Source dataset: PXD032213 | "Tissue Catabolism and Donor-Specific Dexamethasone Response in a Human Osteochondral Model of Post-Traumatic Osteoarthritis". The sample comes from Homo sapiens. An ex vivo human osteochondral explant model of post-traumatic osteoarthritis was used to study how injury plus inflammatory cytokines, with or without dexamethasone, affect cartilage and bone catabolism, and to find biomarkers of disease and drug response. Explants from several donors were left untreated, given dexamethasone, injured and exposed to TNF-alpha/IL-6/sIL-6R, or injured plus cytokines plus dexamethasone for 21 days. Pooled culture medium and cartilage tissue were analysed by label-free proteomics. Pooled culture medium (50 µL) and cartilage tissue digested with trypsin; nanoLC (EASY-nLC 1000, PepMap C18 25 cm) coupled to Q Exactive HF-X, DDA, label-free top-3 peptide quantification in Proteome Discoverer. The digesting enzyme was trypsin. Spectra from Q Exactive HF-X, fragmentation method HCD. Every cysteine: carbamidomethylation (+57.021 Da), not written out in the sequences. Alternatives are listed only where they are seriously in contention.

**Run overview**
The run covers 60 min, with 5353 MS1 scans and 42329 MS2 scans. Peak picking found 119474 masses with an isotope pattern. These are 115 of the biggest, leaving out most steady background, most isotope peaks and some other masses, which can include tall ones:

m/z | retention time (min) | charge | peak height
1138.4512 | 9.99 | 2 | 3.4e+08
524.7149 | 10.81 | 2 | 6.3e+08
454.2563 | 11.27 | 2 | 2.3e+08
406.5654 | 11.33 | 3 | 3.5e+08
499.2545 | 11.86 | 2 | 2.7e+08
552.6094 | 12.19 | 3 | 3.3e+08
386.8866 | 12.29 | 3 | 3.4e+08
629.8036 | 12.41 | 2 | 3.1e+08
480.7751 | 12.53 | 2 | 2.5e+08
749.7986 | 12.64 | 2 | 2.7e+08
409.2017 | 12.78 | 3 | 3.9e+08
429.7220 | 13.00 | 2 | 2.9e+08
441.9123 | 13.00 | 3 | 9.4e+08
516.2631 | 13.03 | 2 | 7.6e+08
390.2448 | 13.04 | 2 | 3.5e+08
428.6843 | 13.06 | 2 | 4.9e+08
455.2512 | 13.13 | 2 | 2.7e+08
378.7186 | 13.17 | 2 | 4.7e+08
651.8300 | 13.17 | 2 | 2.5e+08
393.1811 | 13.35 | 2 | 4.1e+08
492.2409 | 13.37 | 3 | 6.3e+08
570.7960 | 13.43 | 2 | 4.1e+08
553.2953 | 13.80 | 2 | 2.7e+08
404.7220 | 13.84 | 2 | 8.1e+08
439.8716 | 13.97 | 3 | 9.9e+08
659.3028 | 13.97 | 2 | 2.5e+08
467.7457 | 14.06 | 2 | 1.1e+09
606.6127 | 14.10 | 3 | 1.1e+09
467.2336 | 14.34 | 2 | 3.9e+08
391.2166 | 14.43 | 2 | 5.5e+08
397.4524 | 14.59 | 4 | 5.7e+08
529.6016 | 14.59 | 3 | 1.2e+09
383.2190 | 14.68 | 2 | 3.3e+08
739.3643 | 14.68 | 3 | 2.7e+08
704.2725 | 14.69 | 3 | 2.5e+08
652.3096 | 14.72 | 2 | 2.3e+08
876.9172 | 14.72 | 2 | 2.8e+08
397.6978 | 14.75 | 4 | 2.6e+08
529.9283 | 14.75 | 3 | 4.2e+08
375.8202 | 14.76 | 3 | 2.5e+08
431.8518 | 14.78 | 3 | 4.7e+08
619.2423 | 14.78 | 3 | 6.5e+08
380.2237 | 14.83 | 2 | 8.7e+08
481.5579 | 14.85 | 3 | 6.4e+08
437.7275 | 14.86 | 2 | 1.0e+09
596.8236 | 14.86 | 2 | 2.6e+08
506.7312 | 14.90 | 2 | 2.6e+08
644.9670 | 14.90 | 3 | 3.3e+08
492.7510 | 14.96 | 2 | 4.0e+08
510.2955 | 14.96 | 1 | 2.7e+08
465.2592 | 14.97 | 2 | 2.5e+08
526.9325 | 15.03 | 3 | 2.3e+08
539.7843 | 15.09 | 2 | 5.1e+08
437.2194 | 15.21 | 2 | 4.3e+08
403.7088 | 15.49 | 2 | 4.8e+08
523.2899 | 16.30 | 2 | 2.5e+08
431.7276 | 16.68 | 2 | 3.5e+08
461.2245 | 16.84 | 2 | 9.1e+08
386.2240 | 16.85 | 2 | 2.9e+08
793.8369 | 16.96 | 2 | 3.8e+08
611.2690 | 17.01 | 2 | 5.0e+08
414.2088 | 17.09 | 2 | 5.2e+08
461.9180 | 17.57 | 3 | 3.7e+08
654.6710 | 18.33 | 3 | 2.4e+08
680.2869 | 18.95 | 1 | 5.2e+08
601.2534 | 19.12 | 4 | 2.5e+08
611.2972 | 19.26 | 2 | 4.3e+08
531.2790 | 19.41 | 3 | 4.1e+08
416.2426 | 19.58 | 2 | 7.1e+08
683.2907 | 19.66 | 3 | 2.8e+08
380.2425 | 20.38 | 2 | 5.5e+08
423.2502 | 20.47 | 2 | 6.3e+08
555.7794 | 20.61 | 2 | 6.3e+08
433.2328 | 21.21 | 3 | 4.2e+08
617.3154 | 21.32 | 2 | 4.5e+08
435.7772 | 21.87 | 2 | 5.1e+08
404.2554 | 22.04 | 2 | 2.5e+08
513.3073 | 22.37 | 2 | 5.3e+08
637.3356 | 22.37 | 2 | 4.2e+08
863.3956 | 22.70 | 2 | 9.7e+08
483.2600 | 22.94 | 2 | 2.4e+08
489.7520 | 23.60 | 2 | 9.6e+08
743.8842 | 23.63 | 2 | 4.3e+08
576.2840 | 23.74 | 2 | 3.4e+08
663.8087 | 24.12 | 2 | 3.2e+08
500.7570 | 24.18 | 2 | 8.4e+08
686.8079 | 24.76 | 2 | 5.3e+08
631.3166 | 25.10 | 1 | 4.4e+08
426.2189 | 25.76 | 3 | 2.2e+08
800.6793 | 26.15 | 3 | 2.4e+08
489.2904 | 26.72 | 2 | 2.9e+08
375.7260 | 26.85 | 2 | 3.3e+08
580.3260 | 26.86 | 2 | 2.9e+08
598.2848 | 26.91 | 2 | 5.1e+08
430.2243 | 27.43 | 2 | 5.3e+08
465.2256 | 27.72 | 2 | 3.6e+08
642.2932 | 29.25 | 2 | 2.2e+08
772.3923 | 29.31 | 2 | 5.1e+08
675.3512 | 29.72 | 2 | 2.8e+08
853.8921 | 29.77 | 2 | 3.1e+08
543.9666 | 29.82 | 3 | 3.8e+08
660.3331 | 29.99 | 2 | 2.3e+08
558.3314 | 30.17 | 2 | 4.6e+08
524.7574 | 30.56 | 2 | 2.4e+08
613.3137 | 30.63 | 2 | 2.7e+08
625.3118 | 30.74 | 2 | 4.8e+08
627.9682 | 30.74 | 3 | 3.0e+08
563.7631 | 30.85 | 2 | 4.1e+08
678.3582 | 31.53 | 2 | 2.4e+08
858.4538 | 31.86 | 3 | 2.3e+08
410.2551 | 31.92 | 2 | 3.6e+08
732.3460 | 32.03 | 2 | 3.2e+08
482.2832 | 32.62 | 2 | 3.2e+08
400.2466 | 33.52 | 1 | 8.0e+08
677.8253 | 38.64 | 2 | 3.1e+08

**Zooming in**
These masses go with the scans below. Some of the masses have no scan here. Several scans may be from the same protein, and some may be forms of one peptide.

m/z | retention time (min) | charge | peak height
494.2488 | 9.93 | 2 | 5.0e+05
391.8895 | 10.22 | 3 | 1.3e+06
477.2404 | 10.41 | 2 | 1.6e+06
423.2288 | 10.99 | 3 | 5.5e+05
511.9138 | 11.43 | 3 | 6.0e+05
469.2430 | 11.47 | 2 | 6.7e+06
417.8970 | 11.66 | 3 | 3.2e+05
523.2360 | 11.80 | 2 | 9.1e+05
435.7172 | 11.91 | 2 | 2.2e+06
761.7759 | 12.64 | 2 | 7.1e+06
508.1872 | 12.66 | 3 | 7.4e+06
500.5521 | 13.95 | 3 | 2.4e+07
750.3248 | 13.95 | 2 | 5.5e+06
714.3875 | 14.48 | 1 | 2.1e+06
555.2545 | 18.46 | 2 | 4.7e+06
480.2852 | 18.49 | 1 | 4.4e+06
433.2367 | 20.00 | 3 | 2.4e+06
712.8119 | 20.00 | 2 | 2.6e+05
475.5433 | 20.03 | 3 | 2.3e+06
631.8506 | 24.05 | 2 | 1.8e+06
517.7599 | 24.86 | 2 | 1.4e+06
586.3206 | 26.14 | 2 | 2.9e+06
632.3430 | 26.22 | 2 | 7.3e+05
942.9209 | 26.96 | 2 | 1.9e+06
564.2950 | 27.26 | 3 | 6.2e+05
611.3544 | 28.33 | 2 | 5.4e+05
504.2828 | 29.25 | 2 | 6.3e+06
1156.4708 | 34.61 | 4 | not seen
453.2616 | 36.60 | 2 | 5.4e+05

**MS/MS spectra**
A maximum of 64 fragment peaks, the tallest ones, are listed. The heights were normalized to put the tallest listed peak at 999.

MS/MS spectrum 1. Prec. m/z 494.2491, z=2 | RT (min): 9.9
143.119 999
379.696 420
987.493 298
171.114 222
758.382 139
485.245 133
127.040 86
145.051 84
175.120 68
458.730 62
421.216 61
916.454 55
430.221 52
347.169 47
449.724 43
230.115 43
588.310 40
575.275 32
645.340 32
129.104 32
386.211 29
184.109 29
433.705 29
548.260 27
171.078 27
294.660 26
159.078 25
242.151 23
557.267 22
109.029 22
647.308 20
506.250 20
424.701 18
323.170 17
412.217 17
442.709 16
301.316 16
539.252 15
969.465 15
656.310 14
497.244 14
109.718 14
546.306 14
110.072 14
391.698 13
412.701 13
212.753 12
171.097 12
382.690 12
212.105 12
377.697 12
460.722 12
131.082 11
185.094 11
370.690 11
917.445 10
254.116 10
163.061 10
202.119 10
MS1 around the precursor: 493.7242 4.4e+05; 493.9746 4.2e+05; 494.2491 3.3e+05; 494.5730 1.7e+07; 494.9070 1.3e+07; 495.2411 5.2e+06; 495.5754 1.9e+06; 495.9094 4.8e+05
ID: AGTPGEKGDR - high, 99%
Annotation: 175.120 (y1), 347.169 (y3), 758.382 (y7), 379.696 (y7++), 430.221 (y8++), 916.454 (y9), 458.730 (y9++), 230.115 (b3), 370.690 (y7-H2O++), 421.216 (y8-H2O++), 449.724 (y9-H2O++), 212.105 (b3-H2O), 202.119 (a3), 485.245 (precursor-H2O++), 987.493 (precursor)

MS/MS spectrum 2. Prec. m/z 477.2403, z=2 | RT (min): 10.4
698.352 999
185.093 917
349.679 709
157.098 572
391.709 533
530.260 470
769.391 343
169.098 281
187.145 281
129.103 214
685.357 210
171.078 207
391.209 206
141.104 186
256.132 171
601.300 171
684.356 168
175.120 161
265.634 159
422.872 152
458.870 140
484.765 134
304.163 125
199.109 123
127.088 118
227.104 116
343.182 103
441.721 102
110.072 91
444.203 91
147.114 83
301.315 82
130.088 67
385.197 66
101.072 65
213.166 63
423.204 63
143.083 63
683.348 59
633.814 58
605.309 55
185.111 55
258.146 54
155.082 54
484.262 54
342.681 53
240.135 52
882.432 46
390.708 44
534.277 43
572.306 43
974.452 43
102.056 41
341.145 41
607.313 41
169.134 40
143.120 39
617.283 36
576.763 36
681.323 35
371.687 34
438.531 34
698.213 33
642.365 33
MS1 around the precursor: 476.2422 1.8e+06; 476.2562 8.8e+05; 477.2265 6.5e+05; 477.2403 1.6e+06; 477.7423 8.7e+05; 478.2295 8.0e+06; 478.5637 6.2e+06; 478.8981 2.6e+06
ID: AP[Oxidation]APAPEER - fairly high, 90%
Annotation: 175.120 (y1), 304.163 (y2), 530.260 (y4), 265.634 (y4++), 601.300 (y5), 698.352 (y6), 349.679 (y6++), 769.391 (y7), 385.197 (y7++), 882.432 (y8), 441.721 (y8++), 185.093 (b2), 256.132 (b3), 681.323 (y6-NH3), 157.098 (a2), 141.104 (internal AP-CO), 169.098 (internal AP), 199.109 (internal PE-CO), 227.104 (internal PE), 240.135 (internal APA), 102.056 (immonium E)

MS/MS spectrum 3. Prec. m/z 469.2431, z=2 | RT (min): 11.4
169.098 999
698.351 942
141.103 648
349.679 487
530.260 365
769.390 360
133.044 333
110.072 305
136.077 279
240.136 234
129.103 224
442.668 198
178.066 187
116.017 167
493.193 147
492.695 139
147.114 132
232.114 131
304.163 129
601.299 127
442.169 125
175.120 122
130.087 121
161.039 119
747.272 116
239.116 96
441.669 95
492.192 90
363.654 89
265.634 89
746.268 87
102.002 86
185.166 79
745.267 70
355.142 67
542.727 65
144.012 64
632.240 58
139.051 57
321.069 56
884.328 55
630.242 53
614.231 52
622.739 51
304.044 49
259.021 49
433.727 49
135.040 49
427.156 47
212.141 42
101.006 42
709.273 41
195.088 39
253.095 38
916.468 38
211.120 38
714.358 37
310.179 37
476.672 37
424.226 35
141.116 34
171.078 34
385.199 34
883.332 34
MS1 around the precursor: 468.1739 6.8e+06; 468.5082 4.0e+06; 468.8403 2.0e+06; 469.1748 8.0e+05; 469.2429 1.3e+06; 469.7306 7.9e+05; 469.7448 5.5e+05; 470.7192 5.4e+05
Compared with scan 2, this peptide measures about 15.99 Da lighter. Recurring here: scan 2's y2, y4, y4++, y5, y6, y6++, y7 and y7++. Shifted by that mass, divided by the ion's charge: that scan's b2 to 169.098, b3 to 240.136, y8++ to 433.727.
ID: APAPAPEER - high, 99%
Annotation: 175.120 (y1), 304.163 (y2), 530.260 (y4), 265.634 (y4++), 601.299 (y5), 698.351 (y6), 349.679 (y6++), 769.390 (y7), 385.199 (y7++), 433.727 (y8++), 169.098 (b2), 240.136 (b3), 141.103 (a2), 212.141 (a3)

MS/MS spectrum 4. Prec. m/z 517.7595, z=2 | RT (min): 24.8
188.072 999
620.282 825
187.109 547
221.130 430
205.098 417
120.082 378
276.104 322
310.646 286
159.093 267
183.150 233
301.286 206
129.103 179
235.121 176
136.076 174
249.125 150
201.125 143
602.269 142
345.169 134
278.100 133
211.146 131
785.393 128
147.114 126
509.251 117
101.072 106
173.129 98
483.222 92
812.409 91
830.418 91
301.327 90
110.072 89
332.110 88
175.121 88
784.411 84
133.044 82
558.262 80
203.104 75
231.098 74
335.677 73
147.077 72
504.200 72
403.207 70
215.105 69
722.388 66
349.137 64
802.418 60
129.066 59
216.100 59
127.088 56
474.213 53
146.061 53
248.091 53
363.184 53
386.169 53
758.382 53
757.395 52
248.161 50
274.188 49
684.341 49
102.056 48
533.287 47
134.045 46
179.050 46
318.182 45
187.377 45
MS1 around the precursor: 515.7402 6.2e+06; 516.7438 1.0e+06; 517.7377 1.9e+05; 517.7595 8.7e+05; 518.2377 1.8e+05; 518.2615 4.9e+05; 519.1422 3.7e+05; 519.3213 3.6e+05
ID: HPQEQPLW - high, 98%
Annotation: 205.098 (y1), 318.182 (y2), 235.121 (b2), 363.184 (b3), 620.282 (b5), 310.646 (b5++), 830.418 (b7), 345.169 (b3-H2O), 474.213 (b4-H2O), 602.269 (b5-H2O), 812.409 (b7-H2O), 509.251 (precursor-NH3++), 386.169 (internal QEQ), 483.222 (internal PQEQ), 101.072 (immonium Q), 102.056 (immonium E), 110.072 (immonium H), 159.093 (immonium W)

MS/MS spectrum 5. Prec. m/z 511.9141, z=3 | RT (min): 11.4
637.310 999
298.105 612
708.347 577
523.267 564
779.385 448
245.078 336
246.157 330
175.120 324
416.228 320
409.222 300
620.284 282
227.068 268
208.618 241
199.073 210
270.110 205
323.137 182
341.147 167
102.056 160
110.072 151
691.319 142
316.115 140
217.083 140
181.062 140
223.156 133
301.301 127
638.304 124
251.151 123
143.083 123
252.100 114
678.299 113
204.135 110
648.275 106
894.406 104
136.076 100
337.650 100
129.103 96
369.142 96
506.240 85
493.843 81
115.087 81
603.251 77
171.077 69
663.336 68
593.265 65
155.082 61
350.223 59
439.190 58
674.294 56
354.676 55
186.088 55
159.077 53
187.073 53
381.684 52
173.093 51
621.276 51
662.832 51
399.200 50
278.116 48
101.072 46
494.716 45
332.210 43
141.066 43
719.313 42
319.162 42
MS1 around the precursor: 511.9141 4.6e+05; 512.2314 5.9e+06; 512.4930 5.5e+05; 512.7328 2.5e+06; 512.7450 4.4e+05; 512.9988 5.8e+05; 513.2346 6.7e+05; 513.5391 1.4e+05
ID: no reliable match

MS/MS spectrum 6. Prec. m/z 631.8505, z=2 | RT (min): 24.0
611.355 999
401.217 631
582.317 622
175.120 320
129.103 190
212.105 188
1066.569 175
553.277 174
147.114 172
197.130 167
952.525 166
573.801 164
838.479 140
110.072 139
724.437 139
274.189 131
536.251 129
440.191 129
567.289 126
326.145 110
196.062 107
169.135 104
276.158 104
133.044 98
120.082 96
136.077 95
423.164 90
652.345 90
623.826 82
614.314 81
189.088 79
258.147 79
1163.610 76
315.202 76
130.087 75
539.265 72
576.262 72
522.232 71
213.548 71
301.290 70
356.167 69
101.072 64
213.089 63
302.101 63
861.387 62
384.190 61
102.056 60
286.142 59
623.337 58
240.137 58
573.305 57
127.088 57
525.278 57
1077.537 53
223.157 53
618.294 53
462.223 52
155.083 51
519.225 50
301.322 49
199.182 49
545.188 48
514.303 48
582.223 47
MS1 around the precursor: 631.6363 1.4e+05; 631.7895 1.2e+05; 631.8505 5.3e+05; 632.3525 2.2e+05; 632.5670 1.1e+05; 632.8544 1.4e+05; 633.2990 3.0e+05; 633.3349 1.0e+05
ID: VPNNNLPIPER - high, 99%
Annotation: 175.120 (y1), 401.217 (y3), 514.303 (y4), 611.355 (y5), 724.437 (y6), 838.479 (y7), 952.525 (y8), 1066.569 (y9), 1163.610 (y10), 582.317 (y10++), 197.130 (b2), 539.265 (b5), 652.345 (b6), 384.190 (y3-NH3), 525.278 (y9-NH3++), 573.305 (y10-H2O++), 573.801 (y10-NH3++), 522.232 (b5-NH3), 169.135 (a2), 623.337 (precursor-NH3++), 212.105 (internal PN), 326.145 (internal PNN), 440.191 (internal PNNN), 553.277 (internal PNNNL), 102.056 (immonium E)

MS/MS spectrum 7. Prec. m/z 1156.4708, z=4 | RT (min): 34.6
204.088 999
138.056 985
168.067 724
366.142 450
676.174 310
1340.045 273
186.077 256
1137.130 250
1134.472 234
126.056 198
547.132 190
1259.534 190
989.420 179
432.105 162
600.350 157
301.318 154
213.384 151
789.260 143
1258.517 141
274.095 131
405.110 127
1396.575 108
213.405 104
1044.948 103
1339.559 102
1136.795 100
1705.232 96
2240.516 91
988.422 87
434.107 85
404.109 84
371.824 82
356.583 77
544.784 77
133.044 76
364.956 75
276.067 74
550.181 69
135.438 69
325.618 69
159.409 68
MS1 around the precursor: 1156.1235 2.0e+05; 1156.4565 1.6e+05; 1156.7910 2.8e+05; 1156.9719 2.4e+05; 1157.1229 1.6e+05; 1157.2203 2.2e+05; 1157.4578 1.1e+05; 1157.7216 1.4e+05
ID: unassigned

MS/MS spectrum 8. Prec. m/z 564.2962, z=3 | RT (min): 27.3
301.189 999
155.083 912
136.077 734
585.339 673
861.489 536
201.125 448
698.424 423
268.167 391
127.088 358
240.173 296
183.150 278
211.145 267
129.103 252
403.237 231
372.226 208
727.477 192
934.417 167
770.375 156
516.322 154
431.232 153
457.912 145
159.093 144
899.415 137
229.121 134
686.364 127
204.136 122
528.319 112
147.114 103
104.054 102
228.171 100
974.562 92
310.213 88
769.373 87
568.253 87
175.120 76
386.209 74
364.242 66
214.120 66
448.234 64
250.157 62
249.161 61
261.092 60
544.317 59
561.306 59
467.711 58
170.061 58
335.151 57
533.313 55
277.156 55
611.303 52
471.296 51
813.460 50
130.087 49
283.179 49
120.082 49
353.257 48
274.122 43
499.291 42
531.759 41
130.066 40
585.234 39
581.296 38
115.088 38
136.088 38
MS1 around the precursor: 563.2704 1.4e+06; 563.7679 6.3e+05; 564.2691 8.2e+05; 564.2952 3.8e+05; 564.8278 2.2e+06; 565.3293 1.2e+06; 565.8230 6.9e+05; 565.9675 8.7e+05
ID: VGYPIVKPGPN[Deamidated]CGFGK - fairly high, 85%; else something unlisted - very low, 15%
Annotation: 147.114 (y1), 204.136 (y2), 568.253 (y5), 934.417 (y9), 467.711 (y9++), 531.759 (y10++), 581.296 (y11++), 686.364 (y13++), 457.912 (y13+++), 130.087 (y1-NH3), 129.103 (a2), 120.082 (immonium F), 136.077 (immonium Y)

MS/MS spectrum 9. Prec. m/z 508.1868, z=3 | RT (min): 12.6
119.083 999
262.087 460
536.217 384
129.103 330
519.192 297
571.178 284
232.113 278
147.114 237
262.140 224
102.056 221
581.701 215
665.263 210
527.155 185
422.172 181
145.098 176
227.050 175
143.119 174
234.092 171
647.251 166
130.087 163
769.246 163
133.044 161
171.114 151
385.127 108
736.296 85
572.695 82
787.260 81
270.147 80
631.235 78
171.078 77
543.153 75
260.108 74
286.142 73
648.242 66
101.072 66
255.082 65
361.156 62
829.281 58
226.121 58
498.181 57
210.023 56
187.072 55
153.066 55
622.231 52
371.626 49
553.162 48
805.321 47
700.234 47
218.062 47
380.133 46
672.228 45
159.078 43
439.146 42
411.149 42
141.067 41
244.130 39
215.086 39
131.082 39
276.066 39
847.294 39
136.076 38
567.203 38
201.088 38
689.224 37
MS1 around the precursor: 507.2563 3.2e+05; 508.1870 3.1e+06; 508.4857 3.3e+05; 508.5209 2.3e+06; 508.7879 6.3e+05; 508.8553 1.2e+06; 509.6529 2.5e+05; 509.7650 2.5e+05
ID: TCVADESAENCDK, carrying an aluminium ion in place of three protons (+23.958 Da) at an undetermined site - fairly high, 90%
Annotation: 147.114 (y1), 262.140 (y2), 422.172 (y3), 536.217 (y4), 665.263 (y5), 736.296 (y6), 581.701 (y10++), 631.235 (y11++), 262.087 (b2), 361.156 (b3), 571.178 (b5), 787.260 (b7), 129.103 (y1-H2O), 130.087 (y1-NH3), 244.130 (y2-H2O), 519.192 (y4-NH3), 647.251 (y5-H2O), 805.321 (y7-H2O), 572.695 (y10-H2O++), 622.231 (y11-H2O++), 553.162 (b5-H2O), 769.246 (b7-H2O), 234.092 (a2), 131.082 (internal SA-CO), 141.067 (internal SA-H2O), 143.119 (internal VA-CO), 159.078 (internal SA), 171.114 (internal VA), 201.088 (internal AE), 232.113 (internal CV-CO), 260.108 (internal CV), 276.066 (internal CD), 439.146 (internal VAD[Cation:Al]E), 102.056 (immonium E), 133.044 (immonium C(cam))

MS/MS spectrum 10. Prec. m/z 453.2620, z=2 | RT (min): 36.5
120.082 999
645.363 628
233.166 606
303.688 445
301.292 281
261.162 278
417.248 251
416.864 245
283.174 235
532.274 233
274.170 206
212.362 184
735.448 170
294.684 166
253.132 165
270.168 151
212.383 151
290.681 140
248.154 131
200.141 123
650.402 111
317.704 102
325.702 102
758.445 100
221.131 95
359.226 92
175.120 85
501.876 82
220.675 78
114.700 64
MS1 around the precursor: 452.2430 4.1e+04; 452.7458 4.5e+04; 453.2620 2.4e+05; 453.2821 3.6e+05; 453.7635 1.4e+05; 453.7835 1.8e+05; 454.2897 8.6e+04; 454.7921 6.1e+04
ID: FLLDLER - high, 99%
Annotation: 175.120 (y1), 417.248 (y3), 532.274 (y4), 645.363 (y5), 758.445 (y6), 261.162 (b2), 233.166 (a2), 120.082 (immonium F)

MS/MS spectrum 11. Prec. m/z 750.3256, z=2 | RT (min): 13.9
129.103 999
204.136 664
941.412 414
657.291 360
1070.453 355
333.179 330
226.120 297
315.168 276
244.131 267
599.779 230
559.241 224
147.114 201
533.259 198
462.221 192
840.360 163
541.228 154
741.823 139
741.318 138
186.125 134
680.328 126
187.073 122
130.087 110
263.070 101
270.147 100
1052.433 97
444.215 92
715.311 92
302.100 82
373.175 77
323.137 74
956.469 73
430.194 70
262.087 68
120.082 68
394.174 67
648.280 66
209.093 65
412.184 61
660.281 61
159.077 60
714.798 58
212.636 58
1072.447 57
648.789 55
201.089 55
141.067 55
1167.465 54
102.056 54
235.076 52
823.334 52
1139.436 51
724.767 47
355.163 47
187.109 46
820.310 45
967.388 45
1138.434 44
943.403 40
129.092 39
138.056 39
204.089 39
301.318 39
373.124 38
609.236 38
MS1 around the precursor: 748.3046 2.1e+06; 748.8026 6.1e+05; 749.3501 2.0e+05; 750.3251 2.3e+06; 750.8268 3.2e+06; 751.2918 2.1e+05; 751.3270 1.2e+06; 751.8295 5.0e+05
ID: ADDKETCFAEEGK - high, 99%
Annotation: 147.114 (y1), 204.136 (y2), 333.179 (y3), 462.221 (y4), 533.259 (y5), 680.328 (y6), 840.360 (y7), 941.412 (y8), 1070.453 (y9), 599.779 (y10++), 657.291 (y11++), 714.798 (y12++), 187.073 (b2), 302.100 (b3), 430.194 (b4), 559.241 (b5), 660.281 (b6), 820.310 (b7), 967.388 (b8), 1167.465 (b10), 129.103 (y1-H2O), 130.087 (y1-NH3), 186.125 (y2-H2O), 187.109 (y2-NH3), 315.168 (y3-H2O), 444.215 (y4-H2O), 823.334 (y7-NH3), 1052.433 (y9-H2O), 648.280 (y11-H2O++), 412.184 (b4-H2O), 541.228 (b5-H2O), 159.077 (a2), 741.318 (precursor-H2O++), 201.089 (internal AE), 244.131 (internal DK), 262.087 (internal TC), 355.163 (internal DKE-H2O), 373.175 (internal DKE), 102.056 (immonium E), 120.082 (immonium F), 741.823 (precursor-H2O++ iso1)

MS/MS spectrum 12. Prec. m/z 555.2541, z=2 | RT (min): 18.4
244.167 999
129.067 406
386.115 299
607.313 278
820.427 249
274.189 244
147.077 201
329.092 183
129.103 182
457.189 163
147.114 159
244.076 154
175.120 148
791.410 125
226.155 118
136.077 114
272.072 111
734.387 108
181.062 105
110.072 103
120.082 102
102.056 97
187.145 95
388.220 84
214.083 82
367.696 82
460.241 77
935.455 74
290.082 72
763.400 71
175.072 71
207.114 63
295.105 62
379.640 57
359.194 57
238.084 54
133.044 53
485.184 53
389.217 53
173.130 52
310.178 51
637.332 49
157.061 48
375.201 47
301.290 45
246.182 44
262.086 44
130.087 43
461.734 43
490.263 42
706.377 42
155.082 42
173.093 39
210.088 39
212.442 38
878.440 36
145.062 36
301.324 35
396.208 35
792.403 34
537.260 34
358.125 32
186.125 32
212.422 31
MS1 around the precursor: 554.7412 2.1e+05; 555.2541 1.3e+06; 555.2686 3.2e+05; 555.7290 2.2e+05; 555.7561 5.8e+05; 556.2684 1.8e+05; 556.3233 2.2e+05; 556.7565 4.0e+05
ID: ECGGVFTDPK - high, 99%
Annotation: 147.114 (y1), 244.167 (y2), 359.194 (y3), 460.241 (y4), 607.313 (y5), 706.377 (y6), 763.400 (y7), 820.427 (y8), 290.082 (b2), 129.103 (y1-H2O), 130.087 (y1-NH3), 226.155 (y2-H2O), 272.072 (b2-H2O), 329.092 (b3-H2O), 386.115 (b4-H2O), 485.184 (b5-H2O), 102.056 (a1), 262.086 (a2), 120.082 (immonium F), 133.044 (immonium C(cam))

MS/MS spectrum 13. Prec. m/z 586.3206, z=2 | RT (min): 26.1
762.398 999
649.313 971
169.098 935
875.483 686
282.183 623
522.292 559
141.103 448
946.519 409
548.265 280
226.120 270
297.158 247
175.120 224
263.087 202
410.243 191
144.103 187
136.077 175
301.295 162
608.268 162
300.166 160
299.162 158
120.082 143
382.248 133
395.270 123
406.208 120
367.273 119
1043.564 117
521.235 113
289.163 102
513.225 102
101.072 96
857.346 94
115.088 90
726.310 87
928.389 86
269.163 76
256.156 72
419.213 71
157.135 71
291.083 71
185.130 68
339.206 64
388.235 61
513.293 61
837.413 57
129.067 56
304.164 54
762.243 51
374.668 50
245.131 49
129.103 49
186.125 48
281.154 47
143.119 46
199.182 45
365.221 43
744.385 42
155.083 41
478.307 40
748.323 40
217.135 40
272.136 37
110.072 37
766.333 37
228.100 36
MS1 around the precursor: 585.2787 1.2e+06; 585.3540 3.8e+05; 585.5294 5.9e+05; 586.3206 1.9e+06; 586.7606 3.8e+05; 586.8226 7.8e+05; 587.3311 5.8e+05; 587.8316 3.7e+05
ID: GAPALLTCVNR - high, 99%
Annotation: 175.120 (y1), 289.163 (y2), 388.235 (y3), 548.265 (y4), 649.313 (y5), 762.398 (y6), 875.483 (y7), 946.519 (y8), 522.292 (y9++), 129.067 (b2), 226.120 (b3), 297.158 (b4), 410.243 (b5), 272.136 (y2-NH3), 744.385 (y6-H2O), 101.072 (a2), 269.163 (a4), 382.248 (a5), 141.103 (internal AP-CO), 157.135 (internal AL-CO), 169.098 (internal AP), 185.130 (internal AL), 282.183 (internal PAL), 395.270 (internal PALL)

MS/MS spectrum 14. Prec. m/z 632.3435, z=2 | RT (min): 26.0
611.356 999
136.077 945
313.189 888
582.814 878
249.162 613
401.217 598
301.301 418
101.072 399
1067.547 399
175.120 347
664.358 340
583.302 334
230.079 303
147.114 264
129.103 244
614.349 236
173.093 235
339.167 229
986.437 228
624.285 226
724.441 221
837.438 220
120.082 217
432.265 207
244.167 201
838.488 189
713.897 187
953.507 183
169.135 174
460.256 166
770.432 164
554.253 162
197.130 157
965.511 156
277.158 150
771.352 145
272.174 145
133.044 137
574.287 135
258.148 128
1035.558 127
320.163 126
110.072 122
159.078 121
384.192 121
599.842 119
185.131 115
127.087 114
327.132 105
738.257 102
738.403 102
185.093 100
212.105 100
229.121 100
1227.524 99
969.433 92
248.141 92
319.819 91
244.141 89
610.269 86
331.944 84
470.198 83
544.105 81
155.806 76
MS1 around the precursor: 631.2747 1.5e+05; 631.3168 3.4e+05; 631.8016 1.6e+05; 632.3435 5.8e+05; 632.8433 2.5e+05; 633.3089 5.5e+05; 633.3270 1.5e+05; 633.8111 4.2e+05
Against scan 6, this peptide measures about 0.99 Da heavier. Recurring here: scan 6's b2, y1, y3, y5, y6 and y7. Moved by the same mass, divided by the ion's charge: scan 6's y8 to 953.507, y9 to 1067.547, y10++ to 582.814.
ID: VPNN[Deamidated]NLPIPER - fairly high, 95%
Annotation: 175.120 (y1), 401.217 (y3), 611.356 (y5), 724.441 (y6), 838.488 (y7), 953.507 (y8), 1067.547 (y9), 582.814 (y10++), 197.130 (b2), 384.192 (y3-NH3), 169.135 (a2), 327.132 (internal PNN[Deamidated])

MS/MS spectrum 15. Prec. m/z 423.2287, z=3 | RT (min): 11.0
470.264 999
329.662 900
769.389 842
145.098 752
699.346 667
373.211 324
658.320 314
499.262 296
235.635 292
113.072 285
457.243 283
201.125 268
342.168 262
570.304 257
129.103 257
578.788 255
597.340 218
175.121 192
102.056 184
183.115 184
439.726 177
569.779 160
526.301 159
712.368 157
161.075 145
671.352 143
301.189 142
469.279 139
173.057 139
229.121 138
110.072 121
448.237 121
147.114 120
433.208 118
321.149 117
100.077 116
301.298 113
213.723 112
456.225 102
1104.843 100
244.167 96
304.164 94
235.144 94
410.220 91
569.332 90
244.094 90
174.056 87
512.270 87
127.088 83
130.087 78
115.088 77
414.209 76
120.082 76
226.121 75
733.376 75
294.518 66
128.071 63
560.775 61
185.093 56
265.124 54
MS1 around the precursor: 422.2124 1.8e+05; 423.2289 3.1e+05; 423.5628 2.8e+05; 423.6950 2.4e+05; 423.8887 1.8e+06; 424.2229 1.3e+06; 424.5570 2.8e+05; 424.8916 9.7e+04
ID: RP[Oxidation]GTAAEVPPEK - medium, 70%; else something unlisted - very low, 30%
Annotation: 147.114 (y1), 373.211 (y3), 470.264 (y4), 235.635 (y4++), 569.332 (y5), 499.262 (b5), 570.304 (b6), 699.346 (b7), 448.237 (b9++), 129.103 (y1-H2O), 130.087 (y1-NH3), 410.220 (b4-H2O), 439.726 (b9-NH3++), 671.352 (a7), 102.056 (immonium E)

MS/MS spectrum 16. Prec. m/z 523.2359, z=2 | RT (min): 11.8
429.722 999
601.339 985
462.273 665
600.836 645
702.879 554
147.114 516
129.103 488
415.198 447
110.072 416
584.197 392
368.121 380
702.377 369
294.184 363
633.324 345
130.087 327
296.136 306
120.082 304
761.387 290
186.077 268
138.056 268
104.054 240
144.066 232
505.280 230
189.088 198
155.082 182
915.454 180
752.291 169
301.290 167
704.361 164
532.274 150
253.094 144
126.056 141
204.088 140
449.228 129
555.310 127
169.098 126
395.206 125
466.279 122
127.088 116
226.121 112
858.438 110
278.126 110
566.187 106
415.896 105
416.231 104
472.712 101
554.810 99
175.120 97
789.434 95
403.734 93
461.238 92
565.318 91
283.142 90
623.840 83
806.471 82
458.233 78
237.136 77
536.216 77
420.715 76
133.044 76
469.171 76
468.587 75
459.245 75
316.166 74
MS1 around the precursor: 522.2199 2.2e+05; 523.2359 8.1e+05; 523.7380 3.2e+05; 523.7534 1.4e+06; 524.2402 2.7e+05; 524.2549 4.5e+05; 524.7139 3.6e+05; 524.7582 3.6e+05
ID: TDHDDPAFK - high, 99%
Annotation: 147.114 (y1), 294.184 (y2), 462.273 (y4), 415.198 (y7++), 472.712 (y8++), 469.171 (b4), 584.197 (b5), 752.291 (b7), 129.103 (y1-H2O), 130.087 (y1-NH3), 566.187 (b5-H2O), 189.088 (a2), 316.166 (internal PAF), 368.121 (internal DHD), 110.072 (immonium H), 120.082 (immonium F)

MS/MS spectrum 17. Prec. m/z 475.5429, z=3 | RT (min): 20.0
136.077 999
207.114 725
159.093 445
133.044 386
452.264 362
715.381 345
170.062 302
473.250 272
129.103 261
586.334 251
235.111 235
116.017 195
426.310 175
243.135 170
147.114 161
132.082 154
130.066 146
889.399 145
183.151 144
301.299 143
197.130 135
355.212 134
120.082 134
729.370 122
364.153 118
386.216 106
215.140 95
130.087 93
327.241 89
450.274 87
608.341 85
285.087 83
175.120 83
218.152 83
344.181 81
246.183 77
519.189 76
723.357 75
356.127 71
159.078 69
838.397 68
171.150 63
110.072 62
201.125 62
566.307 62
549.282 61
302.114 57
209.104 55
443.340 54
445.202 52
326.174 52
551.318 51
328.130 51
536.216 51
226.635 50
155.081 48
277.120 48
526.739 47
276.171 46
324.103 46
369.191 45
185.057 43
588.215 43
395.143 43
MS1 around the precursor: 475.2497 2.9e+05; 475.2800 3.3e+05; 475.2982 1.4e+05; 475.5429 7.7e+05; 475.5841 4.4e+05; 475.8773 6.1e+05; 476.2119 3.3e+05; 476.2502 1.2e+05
ID: WDAYCYNPHAK - high, 99%
Annotation: 147.114 (y1), 218.152 (y2), 355.212 (y3), 452.264 (y4), 226.635 (y4++), 566.307 (y5), 729.370 (y6), 889.399 (y7), 445.202 (y7++), 526.739 (y8++), 302.114 (b2), 536.216 (b4), 129.103 (y1-H2O), 130.087 (y1-NH3), 201.125 (y2-NH3), 549.282 (y5-NH3), 395.143 (internal AYC), 110.072 (immonium H), 133.044 (immonium C(cam)), 136.077 (immonium Y), 159.093 (immonium W)
Probably co-isolated: SFEISPNR [z=2] - 175.120 (y1), 235.111 (b2), 364.153 (b3), 386.216 (y3), 473.250 (y4), 586.334 (y5), 715.381 (y6)

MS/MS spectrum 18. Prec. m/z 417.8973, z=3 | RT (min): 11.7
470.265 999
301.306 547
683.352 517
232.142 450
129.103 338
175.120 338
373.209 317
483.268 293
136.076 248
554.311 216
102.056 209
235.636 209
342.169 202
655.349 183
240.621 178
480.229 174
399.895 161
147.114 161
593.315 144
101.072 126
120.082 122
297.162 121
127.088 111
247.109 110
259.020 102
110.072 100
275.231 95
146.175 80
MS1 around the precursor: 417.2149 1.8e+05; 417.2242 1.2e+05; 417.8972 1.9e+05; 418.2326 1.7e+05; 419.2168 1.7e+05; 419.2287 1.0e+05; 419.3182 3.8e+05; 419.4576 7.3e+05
ID: RPGTAAEVPPEK - high, 99%
Annotation: 147.114 (y1), 373.209 (y3), 470.265 (y4), 235.636 (y4++), 483.268 (b5), 554.311 (b6), 683.352 (b7), 129.103 (y1-H2O), 102.056 (immonium E)

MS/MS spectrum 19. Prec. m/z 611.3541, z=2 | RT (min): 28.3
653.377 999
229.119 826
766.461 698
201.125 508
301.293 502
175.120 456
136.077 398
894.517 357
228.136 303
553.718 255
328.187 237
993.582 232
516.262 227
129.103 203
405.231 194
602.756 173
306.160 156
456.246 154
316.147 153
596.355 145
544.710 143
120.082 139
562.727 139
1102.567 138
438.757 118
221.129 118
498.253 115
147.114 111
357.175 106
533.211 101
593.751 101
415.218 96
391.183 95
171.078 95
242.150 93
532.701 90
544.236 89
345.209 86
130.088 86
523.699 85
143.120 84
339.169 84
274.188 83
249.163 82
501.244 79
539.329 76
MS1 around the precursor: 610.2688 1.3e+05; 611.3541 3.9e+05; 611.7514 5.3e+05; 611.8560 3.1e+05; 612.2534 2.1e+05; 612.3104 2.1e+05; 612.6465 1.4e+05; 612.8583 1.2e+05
ID: VEVQIGGPGPLR - high, 99%
Annotation: 175.120 (y1), 539.329 (y5), 596.355 (y6), 653.377 (y7), 766.461 (y8), 894.517 (y9), 993.582 (y10), 229.119 (b2), 328.187 (b3), 456.246 (b4), 201.125 (a2), 228.136 (internal VQ), 242.150 (internal QI)

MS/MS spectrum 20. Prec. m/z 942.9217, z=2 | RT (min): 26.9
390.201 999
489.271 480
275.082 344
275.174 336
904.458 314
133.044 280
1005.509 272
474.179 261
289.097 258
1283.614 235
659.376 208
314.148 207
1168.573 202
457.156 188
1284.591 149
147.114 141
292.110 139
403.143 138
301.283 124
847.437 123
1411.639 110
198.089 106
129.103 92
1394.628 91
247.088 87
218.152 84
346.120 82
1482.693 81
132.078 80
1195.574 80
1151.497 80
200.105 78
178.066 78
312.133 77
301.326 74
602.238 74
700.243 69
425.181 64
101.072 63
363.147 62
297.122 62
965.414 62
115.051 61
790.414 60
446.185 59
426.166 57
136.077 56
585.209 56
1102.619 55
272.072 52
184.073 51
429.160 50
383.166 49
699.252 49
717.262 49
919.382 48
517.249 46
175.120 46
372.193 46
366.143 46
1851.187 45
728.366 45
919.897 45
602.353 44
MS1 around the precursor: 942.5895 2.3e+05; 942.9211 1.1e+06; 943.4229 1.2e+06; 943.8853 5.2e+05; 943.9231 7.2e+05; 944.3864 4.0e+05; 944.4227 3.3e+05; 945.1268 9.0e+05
ID: GGCQAQDYTGGMGIVN[Deamidated]GAK - high, 99%
Annotation: 147.114 (y1), 218.152 (y2), 275.174 (y3), 390.201 (y4), 489.271 (y5), 602.353 (y6), 659.376 (y7), 790.414 (y8), 847.437 (y9), 904.458 (y10), 1005.509 (y11), 1168.573 (y12), 1283.614 (y13), 1411.639 (y14), 1482.693 (y15), 115.051 (b2), 275.082 (b3), 403.143 (b4), 474.179 (b5), 602.238 (b6), 717.262 (b7), 129.103 (y1-H2O), 1394.628 (y14-NH3), 457.156 (b5-NH3), 585.209 (b6-NH3), 699.252 (b7-H2O), 700.243 (b7-NH3), 247.088 (a3), 446.185 (a5), 200.105 (internal QA), 289.097 (internal CQ), 346.120 (internal GCQ), 101.072 (immonium Q), 133.044 (immonium C(cam)), 136.077 (immonium Y)

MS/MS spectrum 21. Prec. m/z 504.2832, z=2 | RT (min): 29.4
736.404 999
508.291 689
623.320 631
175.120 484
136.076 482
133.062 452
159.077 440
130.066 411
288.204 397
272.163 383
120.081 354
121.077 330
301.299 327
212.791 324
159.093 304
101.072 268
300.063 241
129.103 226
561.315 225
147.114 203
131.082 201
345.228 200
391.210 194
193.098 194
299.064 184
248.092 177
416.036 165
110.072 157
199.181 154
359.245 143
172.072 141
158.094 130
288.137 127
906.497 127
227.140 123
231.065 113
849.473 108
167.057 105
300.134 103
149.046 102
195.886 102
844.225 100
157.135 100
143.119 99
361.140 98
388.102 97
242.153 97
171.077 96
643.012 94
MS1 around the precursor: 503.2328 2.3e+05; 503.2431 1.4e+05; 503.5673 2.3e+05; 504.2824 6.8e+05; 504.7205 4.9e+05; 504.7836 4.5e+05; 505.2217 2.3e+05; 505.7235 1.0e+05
ID: TGIIDYGIR - high, 99%
Annotation: 175.120 (y1), 288.204 (y2), 345.228 (y3), 508.291 (y4), 623.320 (y5), 736.404 (y6), 159.077 (b2), 272.163 (b3), 158.094 (y1-NH3), 131.082 (a2), 136.076 (immonium Y)

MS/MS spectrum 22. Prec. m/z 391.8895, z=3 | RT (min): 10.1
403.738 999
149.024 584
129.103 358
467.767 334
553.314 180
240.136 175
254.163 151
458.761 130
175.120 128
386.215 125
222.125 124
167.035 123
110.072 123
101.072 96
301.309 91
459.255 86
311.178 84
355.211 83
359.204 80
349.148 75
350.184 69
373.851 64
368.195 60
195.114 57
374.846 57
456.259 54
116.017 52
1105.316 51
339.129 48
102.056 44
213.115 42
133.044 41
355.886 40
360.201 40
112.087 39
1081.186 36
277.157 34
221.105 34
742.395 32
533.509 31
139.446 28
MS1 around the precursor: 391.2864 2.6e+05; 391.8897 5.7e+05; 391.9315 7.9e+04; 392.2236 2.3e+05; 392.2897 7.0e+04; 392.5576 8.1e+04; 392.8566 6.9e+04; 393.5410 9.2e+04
ID: [Gln->pyro-Glu]-QKQPRPPPSR - high, 99%
Annotation: 175.120 (y1), 359.204 (y3), 456.259 (y4), 553.314 (y5), 277.157 (y5++), 355.211 (y6++), 403.738 (y7++), 467.767 (y8++), 240.136 (b2), 368.195 (b3), 311.178 (b5++), 458.761 (y8-H2O++), 459.255 (y8-NH3++), 222.125 (b2-H2O), 350.184 (b3-H2O), 386.215 (precursor-NH3+++), 195.114 (internal PP), 254.163 (internal PR), 101.072 (immonium Q), 112.087 (immonium R-NH3)

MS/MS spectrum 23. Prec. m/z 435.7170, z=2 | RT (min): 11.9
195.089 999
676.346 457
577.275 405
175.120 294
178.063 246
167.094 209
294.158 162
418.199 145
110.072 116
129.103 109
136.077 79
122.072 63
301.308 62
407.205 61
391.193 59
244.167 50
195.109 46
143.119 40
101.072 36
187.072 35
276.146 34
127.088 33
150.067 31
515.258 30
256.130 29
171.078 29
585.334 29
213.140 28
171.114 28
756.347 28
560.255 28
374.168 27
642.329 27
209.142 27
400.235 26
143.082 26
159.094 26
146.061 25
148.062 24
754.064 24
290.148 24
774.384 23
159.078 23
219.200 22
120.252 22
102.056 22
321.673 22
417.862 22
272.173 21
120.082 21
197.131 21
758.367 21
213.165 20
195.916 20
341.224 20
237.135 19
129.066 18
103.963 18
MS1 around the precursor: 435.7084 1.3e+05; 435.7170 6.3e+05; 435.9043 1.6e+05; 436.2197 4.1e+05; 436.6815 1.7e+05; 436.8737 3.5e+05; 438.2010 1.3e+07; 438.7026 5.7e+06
ID: GHVWTDR - high, 99%
Annotation: 175.120 (y1), 290.148 (y2), 391.193 (y3), 577.275 (y4), 676.346 (y5), 407.205 (y6++), 195.089 (b2), 294.158 (b3), 374.168 (y3-NH3), 560.255 (y4-NH3), 276.146 (b3-H2O), 167.094 (a2), 209.142 (internal HV-CO), 237.135 (internal HV), 110.072 (immonium H), 159.094 (immonium W)

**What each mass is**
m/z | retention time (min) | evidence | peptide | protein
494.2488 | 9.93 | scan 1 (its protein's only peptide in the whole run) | AGTPGEKGDR | COL4A6 (rests on one peptide)
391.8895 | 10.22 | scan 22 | [Gln->pyro-Glu]-QKQPRPPPSR | AEBP1
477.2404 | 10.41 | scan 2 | AP[Oxidation]APAPEER | AEBP1
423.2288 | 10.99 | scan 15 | RP[Oxidation]GTAAEVPPEK (uncertain) | AEBP1, if the peptide is right
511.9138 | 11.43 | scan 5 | unlabelled | -
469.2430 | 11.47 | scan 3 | APAPAPEER | AEBP1
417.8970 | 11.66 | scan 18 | RPGTAAEVPPEK | AEBP1
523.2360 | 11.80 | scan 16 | TDHDDPAFK | CILP2
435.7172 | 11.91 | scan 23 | GHVWTDR | MXRA8
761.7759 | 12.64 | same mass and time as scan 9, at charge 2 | TCVADESAENCDK plus an aluminium ion in place of three protons (+23.958 Da), site not determined | ALB
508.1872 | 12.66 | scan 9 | TCVADESAENCDK and an aluminium ion in place of three protons (+23.958 Da), position not fixed by the fragments | ALB
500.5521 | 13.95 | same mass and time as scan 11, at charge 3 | ADDKETCFAEEGK | ALB
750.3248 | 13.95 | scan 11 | ADDKETCFAEEGK | ALB
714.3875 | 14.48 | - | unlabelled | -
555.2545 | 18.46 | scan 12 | ECGGVFTDPK | TNFAIP6
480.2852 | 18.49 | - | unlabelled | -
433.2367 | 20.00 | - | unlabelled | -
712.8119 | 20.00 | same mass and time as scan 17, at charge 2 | WDAYCYNPHAK | TNFAIP6
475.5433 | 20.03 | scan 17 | WDAYCYNPHAK | TNFAIP6
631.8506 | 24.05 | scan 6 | VPNNNLPIPER | AEBP1
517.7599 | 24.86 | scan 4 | HPQEQPLW | PRR4
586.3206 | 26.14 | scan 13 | GAPALLTCVNR | MXRA8
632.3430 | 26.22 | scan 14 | VPNN[Deamidated]NLPIPER | AEBP1
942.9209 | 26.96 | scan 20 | GGCQAQDYTGGMGIVN[Deamidated]GAK | AEBP1
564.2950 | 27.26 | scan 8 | VGYPIVKPGPN[Deamidated]CGFGK | TNFAIP6
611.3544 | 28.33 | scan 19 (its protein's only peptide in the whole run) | VEVQIGGPGPLR | LOXL3 (rests on one peptide)
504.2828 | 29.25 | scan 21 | TGIIDYGIR | TNFAIP6
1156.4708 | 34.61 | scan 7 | unlabelled | -
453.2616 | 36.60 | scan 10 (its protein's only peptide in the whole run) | FLLDLER | ADAMTS5 (rests on one peptide)

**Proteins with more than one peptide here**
- Scans 2, 3, 6, 14, 18, 20 and 22: 5 peptides of Adipocyte enhancer-binding protein 1 (AEBP1, Q8IUX7). These scans cover residues 78-89, 253-262, 278-286, 722-732 and 832-850 of its 1158 residues. Scan 15 may belong here too.
- Scans 8, 12, 17 and 21: 4 peptides of Tumor necrosis factor-inducible gene 6 protein (TNFAIP6, P98066). These scans cover residues 92-116 and 123-143 of its 277 residues.
- Scans 9 and 11: 2 peptides of Albumin (ALB, P02768). These scans cover residues 76-88 and 585-597 of its 609 residues.
- Scans 13 and 23: 2 peptides of Matrix remodeling-associated protein 8 (MXRA8, Q9BRK3). These scans cover residues 179-196 of its 442 residues.